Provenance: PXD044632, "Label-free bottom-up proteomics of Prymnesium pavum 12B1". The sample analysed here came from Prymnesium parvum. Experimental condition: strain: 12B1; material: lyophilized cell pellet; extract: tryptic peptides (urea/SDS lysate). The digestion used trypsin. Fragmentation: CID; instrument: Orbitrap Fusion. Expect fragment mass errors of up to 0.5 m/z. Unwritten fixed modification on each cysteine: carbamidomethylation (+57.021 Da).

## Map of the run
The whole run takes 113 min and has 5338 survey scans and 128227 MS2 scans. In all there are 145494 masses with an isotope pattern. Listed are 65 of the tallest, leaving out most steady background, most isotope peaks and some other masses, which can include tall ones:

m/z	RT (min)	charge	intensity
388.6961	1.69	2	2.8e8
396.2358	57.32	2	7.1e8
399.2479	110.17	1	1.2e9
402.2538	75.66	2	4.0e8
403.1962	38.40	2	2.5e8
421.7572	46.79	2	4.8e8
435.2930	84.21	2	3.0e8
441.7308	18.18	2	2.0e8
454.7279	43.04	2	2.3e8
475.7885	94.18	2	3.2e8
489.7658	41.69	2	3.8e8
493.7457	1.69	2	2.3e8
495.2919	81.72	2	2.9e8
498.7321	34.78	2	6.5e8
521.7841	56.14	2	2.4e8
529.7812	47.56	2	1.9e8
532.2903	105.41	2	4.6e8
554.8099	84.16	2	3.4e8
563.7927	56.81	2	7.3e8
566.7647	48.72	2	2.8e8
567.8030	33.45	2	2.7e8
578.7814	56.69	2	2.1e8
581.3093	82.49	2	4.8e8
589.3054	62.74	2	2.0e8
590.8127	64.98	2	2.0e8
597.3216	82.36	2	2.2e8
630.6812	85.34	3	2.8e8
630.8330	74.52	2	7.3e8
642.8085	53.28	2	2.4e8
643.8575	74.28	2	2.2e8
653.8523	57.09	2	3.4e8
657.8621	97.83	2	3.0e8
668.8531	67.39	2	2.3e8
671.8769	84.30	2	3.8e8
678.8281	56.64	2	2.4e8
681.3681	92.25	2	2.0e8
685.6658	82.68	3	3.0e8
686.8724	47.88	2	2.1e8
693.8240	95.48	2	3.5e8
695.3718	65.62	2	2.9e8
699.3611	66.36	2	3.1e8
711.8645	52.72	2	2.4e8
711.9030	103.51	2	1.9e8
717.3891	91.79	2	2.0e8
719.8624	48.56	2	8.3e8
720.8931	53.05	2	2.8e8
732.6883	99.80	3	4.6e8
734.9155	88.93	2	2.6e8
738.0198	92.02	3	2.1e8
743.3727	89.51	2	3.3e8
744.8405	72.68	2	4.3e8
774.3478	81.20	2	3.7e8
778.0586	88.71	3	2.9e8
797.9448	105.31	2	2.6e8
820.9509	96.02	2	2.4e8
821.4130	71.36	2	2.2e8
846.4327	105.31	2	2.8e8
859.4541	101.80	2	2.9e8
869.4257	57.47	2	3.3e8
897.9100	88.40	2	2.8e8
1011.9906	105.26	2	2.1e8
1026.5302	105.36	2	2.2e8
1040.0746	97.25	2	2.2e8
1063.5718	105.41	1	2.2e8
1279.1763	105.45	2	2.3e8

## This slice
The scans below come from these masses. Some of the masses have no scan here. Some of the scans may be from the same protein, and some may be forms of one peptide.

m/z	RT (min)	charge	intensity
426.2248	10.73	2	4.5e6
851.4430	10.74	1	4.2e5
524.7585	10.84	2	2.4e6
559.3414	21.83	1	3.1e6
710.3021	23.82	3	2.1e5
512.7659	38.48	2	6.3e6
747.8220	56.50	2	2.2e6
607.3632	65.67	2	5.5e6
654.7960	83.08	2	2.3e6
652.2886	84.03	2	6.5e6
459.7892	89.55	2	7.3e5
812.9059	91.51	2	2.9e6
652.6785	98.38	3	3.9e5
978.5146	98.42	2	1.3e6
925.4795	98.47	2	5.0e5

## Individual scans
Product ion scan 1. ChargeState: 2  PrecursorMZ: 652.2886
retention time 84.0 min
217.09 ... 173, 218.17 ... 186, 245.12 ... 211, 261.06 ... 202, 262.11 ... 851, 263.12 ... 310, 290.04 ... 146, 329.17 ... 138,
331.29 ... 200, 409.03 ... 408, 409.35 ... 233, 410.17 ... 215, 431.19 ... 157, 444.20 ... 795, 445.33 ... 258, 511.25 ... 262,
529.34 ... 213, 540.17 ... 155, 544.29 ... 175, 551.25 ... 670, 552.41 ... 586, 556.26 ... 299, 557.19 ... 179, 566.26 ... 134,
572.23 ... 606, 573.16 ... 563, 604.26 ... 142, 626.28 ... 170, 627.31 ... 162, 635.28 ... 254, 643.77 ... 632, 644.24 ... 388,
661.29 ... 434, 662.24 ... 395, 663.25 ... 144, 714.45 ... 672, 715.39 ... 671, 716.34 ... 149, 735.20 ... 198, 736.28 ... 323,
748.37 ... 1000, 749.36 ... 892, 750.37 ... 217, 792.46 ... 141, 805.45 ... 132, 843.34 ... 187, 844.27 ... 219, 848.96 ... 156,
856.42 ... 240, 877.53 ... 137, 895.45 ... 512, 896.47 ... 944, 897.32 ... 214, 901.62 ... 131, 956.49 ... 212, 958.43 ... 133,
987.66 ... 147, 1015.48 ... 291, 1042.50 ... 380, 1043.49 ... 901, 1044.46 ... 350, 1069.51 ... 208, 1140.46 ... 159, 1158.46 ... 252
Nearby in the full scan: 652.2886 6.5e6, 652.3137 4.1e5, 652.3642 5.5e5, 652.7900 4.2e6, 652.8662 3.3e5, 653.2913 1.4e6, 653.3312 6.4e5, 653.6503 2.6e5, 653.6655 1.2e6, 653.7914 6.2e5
Ranked matches:
  FNFFSGCPEAK, near certain
Protein: T-complex protein 1 subunit eta (AB1Y20_012104, A0AB34IPZ6)
Peak annotations:
y7 748.37
b2 262.11
y4 444.20
p-H2O(2+) 643.77
y8 895.45
y6 661.29
y9 1042.50
b4 556.26
y4 isotope 445.33
b2-NH3 245.12
b9-NH3 1069.51
y6(2+) 331.29
b7-NH3 843.34
y2 218.17
b5-NH3 626.28
b10-NH3 1140.46
y5 604.26
y3-H2O 329.17

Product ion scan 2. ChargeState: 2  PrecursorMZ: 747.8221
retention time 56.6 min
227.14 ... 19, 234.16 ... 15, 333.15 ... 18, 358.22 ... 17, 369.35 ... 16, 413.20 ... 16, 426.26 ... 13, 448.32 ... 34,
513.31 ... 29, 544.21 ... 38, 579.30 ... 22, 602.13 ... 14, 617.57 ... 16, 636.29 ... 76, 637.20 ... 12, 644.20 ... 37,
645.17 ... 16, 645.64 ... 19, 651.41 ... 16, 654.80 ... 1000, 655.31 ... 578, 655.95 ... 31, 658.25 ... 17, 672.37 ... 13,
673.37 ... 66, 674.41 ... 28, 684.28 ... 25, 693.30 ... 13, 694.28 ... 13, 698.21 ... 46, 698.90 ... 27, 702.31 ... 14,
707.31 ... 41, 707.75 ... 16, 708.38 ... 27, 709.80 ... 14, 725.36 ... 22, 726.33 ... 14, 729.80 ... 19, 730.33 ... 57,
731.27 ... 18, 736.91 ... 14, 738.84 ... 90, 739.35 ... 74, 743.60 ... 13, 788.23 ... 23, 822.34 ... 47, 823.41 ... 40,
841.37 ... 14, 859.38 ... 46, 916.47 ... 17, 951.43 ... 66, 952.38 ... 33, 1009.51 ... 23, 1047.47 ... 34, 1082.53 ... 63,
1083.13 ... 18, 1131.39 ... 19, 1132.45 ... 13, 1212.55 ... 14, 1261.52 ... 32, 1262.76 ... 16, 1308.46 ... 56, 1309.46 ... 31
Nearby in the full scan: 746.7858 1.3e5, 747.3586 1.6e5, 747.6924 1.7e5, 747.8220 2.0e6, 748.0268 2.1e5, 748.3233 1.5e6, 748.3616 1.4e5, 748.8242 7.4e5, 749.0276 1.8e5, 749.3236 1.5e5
Ranked matches:
  VSPEMEDAGMDVSK, near certain
Protein: Ammonium transporter (AB1Y20_019751, A0AB34JRZ8)
Peak annotations:
y12(2+) 654.80
p-H2O(2+) 738.84
y6 636.29
y9 951.43
b6 673.37
y10 1082.53
y12 1308.46
y8 822.34
b8 859.38
y13(2+) 698.21
y7 707.31
b5 544.21
y4 448.32
b10 1047.47
y9 isotope 952.38
b12 1261.52
y12 isotope 1309.46
b6 isotope 674.41
b7 788.23
y5 579.30
y2 234.16
y6 isotope 637.20

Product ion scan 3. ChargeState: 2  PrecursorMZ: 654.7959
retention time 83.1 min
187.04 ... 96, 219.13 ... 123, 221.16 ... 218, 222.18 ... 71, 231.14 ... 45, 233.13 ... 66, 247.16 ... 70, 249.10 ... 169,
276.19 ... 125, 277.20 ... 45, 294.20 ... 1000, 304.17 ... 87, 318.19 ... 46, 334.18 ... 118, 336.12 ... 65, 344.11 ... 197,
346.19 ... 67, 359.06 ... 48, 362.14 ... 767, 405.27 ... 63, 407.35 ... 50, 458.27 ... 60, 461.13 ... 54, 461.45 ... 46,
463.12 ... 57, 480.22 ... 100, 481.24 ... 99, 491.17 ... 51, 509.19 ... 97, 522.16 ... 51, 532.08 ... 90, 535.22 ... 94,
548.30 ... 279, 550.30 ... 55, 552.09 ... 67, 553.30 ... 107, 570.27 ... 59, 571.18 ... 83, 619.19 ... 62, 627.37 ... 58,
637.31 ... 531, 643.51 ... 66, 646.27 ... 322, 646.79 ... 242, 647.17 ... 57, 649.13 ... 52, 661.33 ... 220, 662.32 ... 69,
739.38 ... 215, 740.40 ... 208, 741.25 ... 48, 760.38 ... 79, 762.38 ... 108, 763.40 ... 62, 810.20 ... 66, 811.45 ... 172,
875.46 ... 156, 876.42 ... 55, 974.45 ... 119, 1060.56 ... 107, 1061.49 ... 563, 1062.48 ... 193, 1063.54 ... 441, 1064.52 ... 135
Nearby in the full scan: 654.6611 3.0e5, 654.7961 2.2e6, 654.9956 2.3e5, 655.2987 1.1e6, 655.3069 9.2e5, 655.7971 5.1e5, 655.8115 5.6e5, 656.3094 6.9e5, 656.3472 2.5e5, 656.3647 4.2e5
Ranked matches:
  TFSYAGFEQMK, near certain
Protein: T-complex protein 1 subunit eta (AB1Y20_012104, A0AB34IPZ6)
Peak annotations:
a2 221.16
y6 739.38
b2 249.10
a8 875.46
y9 1060.56
y4 535.22
b3 336.12
b5 570.27
b6 627.37
b3-H2O 318.19
b2-H2O 231.14

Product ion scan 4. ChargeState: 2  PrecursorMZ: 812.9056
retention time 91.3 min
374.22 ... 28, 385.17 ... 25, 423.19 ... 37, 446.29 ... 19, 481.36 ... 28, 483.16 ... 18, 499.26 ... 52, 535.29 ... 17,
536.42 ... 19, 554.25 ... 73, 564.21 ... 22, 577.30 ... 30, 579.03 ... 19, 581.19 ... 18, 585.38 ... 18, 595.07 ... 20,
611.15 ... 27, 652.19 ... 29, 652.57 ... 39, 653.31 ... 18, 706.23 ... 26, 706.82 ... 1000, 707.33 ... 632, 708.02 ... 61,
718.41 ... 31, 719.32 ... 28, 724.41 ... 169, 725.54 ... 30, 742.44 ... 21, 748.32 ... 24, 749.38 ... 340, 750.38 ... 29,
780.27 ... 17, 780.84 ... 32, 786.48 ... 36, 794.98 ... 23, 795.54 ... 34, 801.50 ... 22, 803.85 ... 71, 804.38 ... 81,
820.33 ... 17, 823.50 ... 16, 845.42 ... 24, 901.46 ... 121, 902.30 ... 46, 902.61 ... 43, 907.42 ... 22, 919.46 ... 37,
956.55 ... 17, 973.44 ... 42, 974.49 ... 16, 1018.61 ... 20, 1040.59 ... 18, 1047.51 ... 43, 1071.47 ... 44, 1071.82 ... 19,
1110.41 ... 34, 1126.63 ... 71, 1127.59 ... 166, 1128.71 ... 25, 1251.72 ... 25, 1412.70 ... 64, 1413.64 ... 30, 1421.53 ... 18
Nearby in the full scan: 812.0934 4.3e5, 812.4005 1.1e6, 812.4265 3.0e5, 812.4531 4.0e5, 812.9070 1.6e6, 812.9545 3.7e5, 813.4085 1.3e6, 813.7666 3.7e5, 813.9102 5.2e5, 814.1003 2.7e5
Ranked matches:
  (-17.03)-QVSANAGIDPTDVLNK, likely
Protein: T-complex protein 1 subunit eta (AB1Y20_012104, A0AB34IPZ6), if the peptide is right
Peak annotations:
b8-NH3 707.33
b8 724.41
y8 901.46
b6 554.25
y8 isotope 902.30
y10 1071.47
b10-NH3 919.46
y7 786.48
b8 isotope 725.54
y3 374.22
b7 611.15
b13 1251.72

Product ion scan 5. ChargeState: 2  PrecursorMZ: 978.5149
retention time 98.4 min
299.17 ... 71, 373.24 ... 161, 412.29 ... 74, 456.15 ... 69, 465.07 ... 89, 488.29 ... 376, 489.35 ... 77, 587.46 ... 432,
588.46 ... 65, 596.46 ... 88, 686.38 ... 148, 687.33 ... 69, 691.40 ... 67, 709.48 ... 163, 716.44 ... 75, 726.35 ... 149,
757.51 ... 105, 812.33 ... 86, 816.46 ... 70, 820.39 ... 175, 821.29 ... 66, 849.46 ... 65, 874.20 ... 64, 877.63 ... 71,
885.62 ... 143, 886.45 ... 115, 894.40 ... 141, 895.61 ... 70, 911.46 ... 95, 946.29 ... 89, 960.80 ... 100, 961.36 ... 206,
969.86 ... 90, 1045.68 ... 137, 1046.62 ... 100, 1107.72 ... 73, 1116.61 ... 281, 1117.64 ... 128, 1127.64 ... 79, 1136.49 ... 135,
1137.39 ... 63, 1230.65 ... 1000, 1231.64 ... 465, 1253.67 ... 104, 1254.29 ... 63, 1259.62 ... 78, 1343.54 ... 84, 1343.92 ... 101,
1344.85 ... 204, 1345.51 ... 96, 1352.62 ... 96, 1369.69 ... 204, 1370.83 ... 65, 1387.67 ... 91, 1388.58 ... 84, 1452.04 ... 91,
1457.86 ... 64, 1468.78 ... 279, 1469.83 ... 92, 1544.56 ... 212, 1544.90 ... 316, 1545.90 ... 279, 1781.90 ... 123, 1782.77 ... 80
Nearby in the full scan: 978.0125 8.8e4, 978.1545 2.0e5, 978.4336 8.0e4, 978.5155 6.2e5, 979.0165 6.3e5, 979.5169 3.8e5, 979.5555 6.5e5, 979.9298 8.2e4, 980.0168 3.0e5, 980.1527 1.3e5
Ranked matches:
  GQLISNINACQAVVDVVR, near certain
Protein: T-complex protein 1 subunit eta (AB1Y20_012104, A0AB34IPZ6)
Peak annotations:
y11 1230.65
y11 isotope 1231.64
y5 587.46
y4 488.29
y14 1544.90
y10 1116.61
y14 isotope 1545.90
b14 1468.78
b13 1369.69
b7-NH3 709.48
y3 373.24
b7 726.35
y6 686.38
y8 885.62
b9-NH3 894.40
y9 1045.68
y10 isotope 1117.64
b17 1781.90
y7 757.51
b12-NH3 1253.67
y12 1343.92
y9 isotope 1046.62
b13-NH3 1352.62
b9 911.46
b14 isotope 1469.83
p-H2O(2+) 969.86
b6-NH3 596.46
b17 isotope 1782.77
y4 isotope 489.35
b4 412.29
b3 299.17
y6 isotope 687.33
y5 isotope 588.46
b13 isotope 1370.83
y13 1457.86

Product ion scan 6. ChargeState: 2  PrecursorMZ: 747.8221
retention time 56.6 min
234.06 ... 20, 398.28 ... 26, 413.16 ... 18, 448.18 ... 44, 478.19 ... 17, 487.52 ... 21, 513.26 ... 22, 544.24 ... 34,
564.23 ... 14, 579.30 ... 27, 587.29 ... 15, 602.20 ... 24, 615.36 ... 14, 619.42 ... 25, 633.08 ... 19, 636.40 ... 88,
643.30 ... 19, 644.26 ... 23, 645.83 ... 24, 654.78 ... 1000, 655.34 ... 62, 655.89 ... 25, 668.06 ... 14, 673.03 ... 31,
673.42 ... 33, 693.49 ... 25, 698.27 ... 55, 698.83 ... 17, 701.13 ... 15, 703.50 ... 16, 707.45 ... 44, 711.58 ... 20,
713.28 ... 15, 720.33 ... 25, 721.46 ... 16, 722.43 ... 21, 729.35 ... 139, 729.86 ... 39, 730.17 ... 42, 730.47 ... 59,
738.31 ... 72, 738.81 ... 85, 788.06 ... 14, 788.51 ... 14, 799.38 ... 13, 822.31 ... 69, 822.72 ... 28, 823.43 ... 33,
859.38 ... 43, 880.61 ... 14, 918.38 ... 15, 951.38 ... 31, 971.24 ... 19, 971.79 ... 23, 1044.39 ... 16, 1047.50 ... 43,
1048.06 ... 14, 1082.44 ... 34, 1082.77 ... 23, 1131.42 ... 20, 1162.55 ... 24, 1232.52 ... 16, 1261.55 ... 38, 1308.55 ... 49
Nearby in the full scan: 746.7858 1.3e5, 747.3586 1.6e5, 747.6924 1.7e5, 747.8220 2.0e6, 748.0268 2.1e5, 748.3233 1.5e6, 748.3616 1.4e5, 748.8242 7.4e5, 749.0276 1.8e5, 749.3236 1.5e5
The same precursor as scan 2 and at about the same time. The peaks in common include that scan's y6, y7, y8, y9, y10, y12, y12(2+) and y13(2+).
Ranked matches:
  VSPEMEDAGMDVSK, near certain
Protein: Ammonium transporter (AB1Y20_019751, A0AB34JRZ8)
Peak annotations:
y12(2+) 654.78
y6 636.40
p-H2O(2+) 738.81
y8 822.31
b6-H2O 655.34
y13(2+) 698.27
y12 1308.55
y7 707.45
y4 448.18
b8 859.38
b10 1047.50
b12 1261.55
y10 1082.44
b5 544.24
b6 673.42
y9 951.38
y5 579.30
y6-NH3 619.42
b11 1162.55

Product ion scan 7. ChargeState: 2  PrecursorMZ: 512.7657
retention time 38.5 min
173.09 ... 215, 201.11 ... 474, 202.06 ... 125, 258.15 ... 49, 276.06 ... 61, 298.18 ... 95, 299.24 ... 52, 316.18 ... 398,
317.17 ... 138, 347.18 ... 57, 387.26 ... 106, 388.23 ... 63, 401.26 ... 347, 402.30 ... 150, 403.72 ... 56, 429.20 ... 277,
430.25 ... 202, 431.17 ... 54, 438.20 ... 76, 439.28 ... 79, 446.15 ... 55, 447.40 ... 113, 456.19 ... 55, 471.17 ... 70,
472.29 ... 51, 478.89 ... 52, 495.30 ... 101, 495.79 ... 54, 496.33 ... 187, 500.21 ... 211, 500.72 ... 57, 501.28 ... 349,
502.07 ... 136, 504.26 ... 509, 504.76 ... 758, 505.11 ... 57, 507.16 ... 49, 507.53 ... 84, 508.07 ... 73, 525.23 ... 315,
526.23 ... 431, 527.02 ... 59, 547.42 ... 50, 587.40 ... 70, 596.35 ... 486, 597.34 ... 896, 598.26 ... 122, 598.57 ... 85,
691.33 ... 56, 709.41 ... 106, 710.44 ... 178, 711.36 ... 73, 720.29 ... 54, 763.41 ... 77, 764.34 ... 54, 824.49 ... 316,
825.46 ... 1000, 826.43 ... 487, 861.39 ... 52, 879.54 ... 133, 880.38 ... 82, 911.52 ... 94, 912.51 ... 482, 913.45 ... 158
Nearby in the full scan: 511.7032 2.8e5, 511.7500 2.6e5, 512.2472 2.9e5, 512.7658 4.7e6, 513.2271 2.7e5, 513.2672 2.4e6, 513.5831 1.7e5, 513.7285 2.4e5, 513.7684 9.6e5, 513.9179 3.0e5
Ranked matches:
  ISDIASYQK, near certain
Protein: T-complex protein 1 subunit eta (AB1Y20_012104, A0AB34IPZ6)
Peak annotations:
y5 596.35
b2 201.11
b3 316.18
y7 824.49
y4 525.23
b4 429.20
a2 173.09
b5 500.21
y8-H2O(2+) 447.40
y6 709.41
b3-H2O 298.18
y8 911.52
y3 438.20
b6 587.40
y6-H2O 691.33
y8(2+) 456.19
b8-NH3 861.39
y2-NH3 258.15
y4-H2O 507.16

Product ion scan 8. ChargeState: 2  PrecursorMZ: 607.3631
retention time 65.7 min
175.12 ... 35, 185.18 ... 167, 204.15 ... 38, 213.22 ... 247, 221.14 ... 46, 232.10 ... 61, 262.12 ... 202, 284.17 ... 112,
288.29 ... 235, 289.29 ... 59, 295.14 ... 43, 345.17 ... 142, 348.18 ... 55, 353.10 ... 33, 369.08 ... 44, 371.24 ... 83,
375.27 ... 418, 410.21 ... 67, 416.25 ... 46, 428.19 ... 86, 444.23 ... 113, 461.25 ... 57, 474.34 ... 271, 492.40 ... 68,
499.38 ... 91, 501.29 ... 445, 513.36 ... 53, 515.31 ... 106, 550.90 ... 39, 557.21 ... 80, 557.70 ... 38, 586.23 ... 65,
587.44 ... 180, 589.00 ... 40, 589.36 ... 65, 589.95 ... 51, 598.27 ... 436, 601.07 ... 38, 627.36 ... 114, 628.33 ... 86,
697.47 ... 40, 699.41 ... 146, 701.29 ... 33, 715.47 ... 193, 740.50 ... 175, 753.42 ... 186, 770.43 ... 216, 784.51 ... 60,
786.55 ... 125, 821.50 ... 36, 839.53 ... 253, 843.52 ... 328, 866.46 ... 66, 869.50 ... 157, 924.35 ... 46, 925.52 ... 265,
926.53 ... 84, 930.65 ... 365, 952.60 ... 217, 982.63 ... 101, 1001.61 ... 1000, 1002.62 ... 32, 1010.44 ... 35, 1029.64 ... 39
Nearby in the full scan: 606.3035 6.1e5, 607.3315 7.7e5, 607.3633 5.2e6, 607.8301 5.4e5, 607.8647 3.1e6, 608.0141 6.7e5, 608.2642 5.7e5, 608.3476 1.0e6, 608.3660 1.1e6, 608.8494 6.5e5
Ranked matches:
  IVASGAQIVLSR, near certain
Protein: T-complex protein 1 subunit eta (AB1Y20_012104, A0AB34IPZ6)
Peak annotations:
y10 1001.61
y10(2+) 501.29
p-H2O(2+) 598.27
y3 375.27
y9 930.65
y8 843.52
y4 474.34
b9 839.53
b2 213.22
b10 952.60
y2 262.12
y6 715.47
y5 587.44
b8 740.50
a2 185.18
y7 786.55
b7 627.36
b3 284.17
b6 499.38
b5 428.19
b4 371.24
b5-H2O 410.21
y6-H2O 697.47
y11(2+) 550.90
b9-H2O 821.50
y1 175.12
y10 isotope 1002.62

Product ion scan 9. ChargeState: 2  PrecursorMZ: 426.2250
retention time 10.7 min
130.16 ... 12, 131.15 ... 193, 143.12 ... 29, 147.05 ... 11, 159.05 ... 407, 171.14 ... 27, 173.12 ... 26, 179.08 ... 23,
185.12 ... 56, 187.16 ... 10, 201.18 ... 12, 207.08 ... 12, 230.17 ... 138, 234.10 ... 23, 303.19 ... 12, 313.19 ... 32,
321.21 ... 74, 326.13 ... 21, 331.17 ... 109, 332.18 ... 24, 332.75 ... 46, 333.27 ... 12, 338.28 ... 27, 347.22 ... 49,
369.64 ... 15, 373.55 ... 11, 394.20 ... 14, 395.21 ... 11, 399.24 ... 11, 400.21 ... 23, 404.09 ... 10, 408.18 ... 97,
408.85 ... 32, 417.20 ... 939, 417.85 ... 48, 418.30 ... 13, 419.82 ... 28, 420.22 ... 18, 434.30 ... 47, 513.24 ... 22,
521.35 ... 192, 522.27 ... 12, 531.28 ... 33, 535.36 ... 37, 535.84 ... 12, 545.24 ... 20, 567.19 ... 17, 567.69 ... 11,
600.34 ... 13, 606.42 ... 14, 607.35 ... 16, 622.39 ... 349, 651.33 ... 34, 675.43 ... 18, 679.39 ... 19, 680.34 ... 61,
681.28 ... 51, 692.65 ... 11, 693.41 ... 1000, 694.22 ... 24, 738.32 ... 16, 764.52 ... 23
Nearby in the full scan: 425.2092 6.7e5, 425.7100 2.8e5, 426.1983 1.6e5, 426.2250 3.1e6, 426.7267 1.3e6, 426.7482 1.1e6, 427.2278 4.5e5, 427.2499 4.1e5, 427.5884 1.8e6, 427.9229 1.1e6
Ranked matches:
  SAATSLSSK, near certain
Protein: T-complex protein 1 subunit eta (AB1Y20_012104, A0AB34IPZ6)
Peak annotations:
y7 693.41
p-H2O(2+) 417.20
b2 159.05
y6 622.39
a2 131.15
y5 521.35
b3 230.17
b4 331.17
y3 321.21
y7(2+) 347.22
y4 434.30
b6 531.28
b4-H2O 313.19
y7 isotope 694.22
b5-H2O 400.21
y2 234.10
y8 764.52
b6-H2O 513.24
y5 isotope 522.27

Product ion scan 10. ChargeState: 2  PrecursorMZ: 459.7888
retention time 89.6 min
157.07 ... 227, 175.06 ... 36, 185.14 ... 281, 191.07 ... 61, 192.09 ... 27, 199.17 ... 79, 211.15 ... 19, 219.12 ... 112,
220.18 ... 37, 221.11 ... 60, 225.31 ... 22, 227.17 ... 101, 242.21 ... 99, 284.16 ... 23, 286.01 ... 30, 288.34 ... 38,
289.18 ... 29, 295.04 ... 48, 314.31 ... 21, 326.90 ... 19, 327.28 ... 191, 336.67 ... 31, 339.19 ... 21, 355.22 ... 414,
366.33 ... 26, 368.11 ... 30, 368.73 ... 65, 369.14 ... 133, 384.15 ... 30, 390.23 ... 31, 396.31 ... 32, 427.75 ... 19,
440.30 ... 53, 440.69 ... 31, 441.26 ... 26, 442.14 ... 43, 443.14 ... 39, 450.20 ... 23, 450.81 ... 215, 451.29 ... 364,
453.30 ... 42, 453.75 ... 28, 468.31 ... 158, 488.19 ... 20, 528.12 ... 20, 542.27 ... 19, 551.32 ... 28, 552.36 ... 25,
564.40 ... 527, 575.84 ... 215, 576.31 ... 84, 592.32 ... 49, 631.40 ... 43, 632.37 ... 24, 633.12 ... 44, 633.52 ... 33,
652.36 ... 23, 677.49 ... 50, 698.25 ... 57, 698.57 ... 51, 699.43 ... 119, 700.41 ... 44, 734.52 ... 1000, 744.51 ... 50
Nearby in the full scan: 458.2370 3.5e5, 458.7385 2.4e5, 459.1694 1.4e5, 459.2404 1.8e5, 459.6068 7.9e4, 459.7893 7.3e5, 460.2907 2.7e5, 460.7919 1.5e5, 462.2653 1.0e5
Ranked matches:
  AIGLLYLR, near certain
Protein: Pre-mRNA-splicing factor 38 (AB1Y20_010256, A0AB34K4N3)
Peak annotations:
y6 734.52
y4 564.40
b4 355.22
b2 185.14
a2 or y1-H2O 157.07
p-H2O(2+) 450.81
a4 327.28
b5 468.31
b3 242.21
y5 677.49
b7 744.51
b6 631.40
y2 288.34
y1 175.06

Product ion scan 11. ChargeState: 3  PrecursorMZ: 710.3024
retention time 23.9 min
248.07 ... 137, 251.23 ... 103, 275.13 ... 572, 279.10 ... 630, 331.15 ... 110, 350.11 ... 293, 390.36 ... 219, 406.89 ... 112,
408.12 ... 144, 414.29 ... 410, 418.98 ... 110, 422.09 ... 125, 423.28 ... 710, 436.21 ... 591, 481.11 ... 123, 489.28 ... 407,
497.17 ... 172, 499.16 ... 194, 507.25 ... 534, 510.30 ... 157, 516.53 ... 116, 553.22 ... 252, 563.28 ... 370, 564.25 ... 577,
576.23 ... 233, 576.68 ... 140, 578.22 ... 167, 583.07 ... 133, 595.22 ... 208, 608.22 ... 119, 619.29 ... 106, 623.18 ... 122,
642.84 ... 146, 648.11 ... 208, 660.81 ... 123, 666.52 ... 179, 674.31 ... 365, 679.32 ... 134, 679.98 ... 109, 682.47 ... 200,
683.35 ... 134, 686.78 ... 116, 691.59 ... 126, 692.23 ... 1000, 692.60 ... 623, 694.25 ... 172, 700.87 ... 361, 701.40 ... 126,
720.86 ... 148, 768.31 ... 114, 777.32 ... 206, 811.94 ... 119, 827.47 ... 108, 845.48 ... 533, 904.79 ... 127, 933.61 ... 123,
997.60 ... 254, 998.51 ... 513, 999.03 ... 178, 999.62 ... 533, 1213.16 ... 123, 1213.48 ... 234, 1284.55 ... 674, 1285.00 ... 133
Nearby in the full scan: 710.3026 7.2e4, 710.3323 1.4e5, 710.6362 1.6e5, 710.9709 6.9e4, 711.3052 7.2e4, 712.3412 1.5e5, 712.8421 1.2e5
Ranked matches:
  AADSSPSHESDEAPTASGDAAR, toss-up
Protein: Rab3 GTPase-activating protein catalytic subunit (AB1Y20_000873, A0AB34KBC6), if the peptide is right
Peak annotations:
y9(2+) 423.28
b13 1284.55
y9 845.48
y5 489.28
b12 1213.48
y6 576.23
b16(2+) 777.32
b14-H2O(2+) 682.47
b13(2+) 642.84
b14(2+) 691.59
b20-H2O(2+) 933.61
b17-H2O(2+) 811.94
y21(3+) 686.78
b16-H2O(2+) 768.31
y9-H2O 827.47

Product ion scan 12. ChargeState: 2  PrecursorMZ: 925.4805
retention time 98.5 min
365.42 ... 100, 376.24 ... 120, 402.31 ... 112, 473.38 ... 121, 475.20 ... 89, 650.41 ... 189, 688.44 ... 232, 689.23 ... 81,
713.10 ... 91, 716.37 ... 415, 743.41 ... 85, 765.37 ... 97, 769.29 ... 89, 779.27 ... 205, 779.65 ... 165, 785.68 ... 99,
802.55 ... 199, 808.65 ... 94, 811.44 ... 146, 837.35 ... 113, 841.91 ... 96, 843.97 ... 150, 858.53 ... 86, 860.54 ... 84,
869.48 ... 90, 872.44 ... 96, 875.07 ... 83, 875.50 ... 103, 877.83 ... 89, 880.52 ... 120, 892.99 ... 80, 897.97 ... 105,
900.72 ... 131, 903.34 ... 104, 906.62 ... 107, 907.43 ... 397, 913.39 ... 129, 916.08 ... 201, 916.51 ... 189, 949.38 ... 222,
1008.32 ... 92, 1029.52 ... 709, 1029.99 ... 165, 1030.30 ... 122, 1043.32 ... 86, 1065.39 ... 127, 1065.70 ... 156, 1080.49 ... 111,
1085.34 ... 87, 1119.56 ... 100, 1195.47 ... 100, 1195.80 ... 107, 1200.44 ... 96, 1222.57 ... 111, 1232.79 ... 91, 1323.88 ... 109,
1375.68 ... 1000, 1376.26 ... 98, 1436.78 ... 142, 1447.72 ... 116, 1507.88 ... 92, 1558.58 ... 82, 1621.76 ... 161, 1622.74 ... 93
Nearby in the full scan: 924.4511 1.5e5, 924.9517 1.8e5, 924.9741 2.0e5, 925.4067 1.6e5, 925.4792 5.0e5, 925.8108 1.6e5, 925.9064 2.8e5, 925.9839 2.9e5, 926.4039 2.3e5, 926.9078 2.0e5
Ranked matches:
  VQGGALQDSIMVEGVAFK via the M+1 peak, near certain
Protein: T-complex protein 1 subunit eta (AB1Y20_012104, A0AB34IPZ6)
Peak annotations:
p-H2O(2+) 916.08
y6 650.41
y16 1621.76
y16(2+) 811.44
y13 1436.78
y8 880.52
y10 1080.49
y12 1323.88
y11 1195.80
y17(2+) 875.50
y3 365.42
y16 isotope 1622.74
y14 1507.88
b8 769.29

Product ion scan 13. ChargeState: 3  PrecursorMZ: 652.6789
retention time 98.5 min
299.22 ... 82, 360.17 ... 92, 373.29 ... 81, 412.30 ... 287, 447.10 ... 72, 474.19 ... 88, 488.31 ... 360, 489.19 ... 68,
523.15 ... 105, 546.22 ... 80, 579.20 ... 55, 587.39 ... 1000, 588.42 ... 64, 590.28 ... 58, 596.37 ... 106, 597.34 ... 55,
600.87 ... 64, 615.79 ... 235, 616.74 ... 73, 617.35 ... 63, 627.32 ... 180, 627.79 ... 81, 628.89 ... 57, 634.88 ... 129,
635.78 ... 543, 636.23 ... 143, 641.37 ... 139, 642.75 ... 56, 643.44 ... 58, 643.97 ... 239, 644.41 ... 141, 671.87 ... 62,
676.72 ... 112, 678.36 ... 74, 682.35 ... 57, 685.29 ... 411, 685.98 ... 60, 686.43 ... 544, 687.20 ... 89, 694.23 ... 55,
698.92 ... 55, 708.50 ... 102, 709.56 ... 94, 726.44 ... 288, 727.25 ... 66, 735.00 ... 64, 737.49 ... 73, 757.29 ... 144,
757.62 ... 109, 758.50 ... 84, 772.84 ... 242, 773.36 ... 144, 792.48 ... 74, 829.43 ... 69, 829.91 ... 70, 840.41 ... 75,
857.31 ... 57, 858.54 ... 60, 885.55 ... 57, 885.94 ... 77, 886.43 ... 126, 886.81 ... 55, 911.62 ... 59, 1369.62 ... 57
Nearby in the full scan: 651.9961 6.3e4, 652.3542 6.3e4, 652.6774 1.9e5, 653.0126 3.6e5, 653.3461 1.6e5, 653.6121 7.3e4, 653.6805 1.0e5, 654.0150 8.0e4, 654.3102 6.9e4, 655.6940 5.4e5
Same neutral mass as scan 5, in a different charge state and at about the same time. Recurring here: scan 5's b9, b13, y3, y4, y5, y6, y7 and y8.
Ranked matches:
  GQLISNINACQAVVDVVR, near certain
Protein: T-complex protein 1 subunit eta (AB1Y20_012104, A0AB34IPZ6)
Peak annotations:
y5 587.39
y6 686.43
b12(2+) 635.78
b13(2+) 685.29
y4 488.31
b7 726.44
b4 412.30
y14(2+) 772.84
y11(2+) 615.79
y16(2+) 886.43
y7 757.62
b6-NH3 596.37
y9(2+) 523.15
b7-H2O 708.50
b3 299.22
y3 373.29
b8 840.41
b15(2+) 792.48
y15(2+) 829.43
y4 isotope 489.19
b7 isotope 727.25
b14(2+) 735.00
y5 isotope 588.42
b9 911.62
y8 885.55
b13 1369.62
b6-NH3 isotope 597.34

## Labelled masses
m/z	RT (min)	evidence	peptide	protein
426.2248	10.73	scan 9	SAATSLSSK	T-complex protein 1 subunit eta (A0AB34IPZ6)
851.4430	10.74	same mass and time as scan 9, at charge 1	SAATSLSSK	T-complex protein 1 subunit eta (A0AB34IPZ6)
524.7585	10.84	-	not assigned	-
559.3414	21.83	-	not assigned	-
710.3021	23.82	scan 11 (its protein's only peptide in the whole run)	AADSSPSHESDEAPTASGDAAR (uncertain)	Rab3 GTPase-activating protein catalytic subunit (A0AB34KBC6), if the peptide is right (rests on one peptide)
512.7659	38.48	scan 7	ISDIASYQK	T-complex protein 1 subunit eta (A0AB34IPZ6)
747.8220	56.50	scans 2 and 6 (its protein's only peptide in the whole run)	VSPEMEDAGMDVSK	Ammonium transporter (A0AB34JRZ8) (rests on one peptide)
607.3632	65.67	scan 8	IVASGAQIVLSR	T-complex protein 1 subunit eta (A0AB34IPZ6)
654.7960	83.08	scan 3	TFSYAGFEQMK	T-complex protein 1 subunit eta (A0AB34IPZ6)
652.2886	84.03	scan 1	FNFFSGCPEAK	T-complex protein 1 subunit eta (A0AB34IPZ6)
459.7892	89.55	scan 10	AIGLLYLR	Pre-mRNA-splicing factor 38 (A0AB34K4N3)
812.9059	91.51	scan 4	(-17.03)-QVSANAGIDPTDVLNK (uncertain)	T-complex protein 1 subunit eta (A0AB34IPZ6), if the peptide is right
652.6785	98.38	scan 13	GQLISNINACQAVVDVVR	T-complex protein 1 subunit eta (A0AB34IPZ6)
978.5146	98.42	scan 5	GQLISNINACQAVVDVVR	T-complex protein 1 subunit eta (A0AB34IPZ6)
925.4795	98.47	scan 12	VQGGALQDSIMVEGVAFK via the M+1 peak	T-complex protein 1 subunit eta (A0AB34IPZ6)

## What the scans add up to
- Scans 1, 3, 5, 7, 8, 9, 12 and 13: 7 peptides of T-complex protein 1 subunit eta (AB1Y20_012104, A0AB34IPZ6). These scans cover residues 26-43, 164-172, 206-223, 225-235, 263-271, 287-298 and 364-374 of its 562 residues. Scan 4 may belong here too.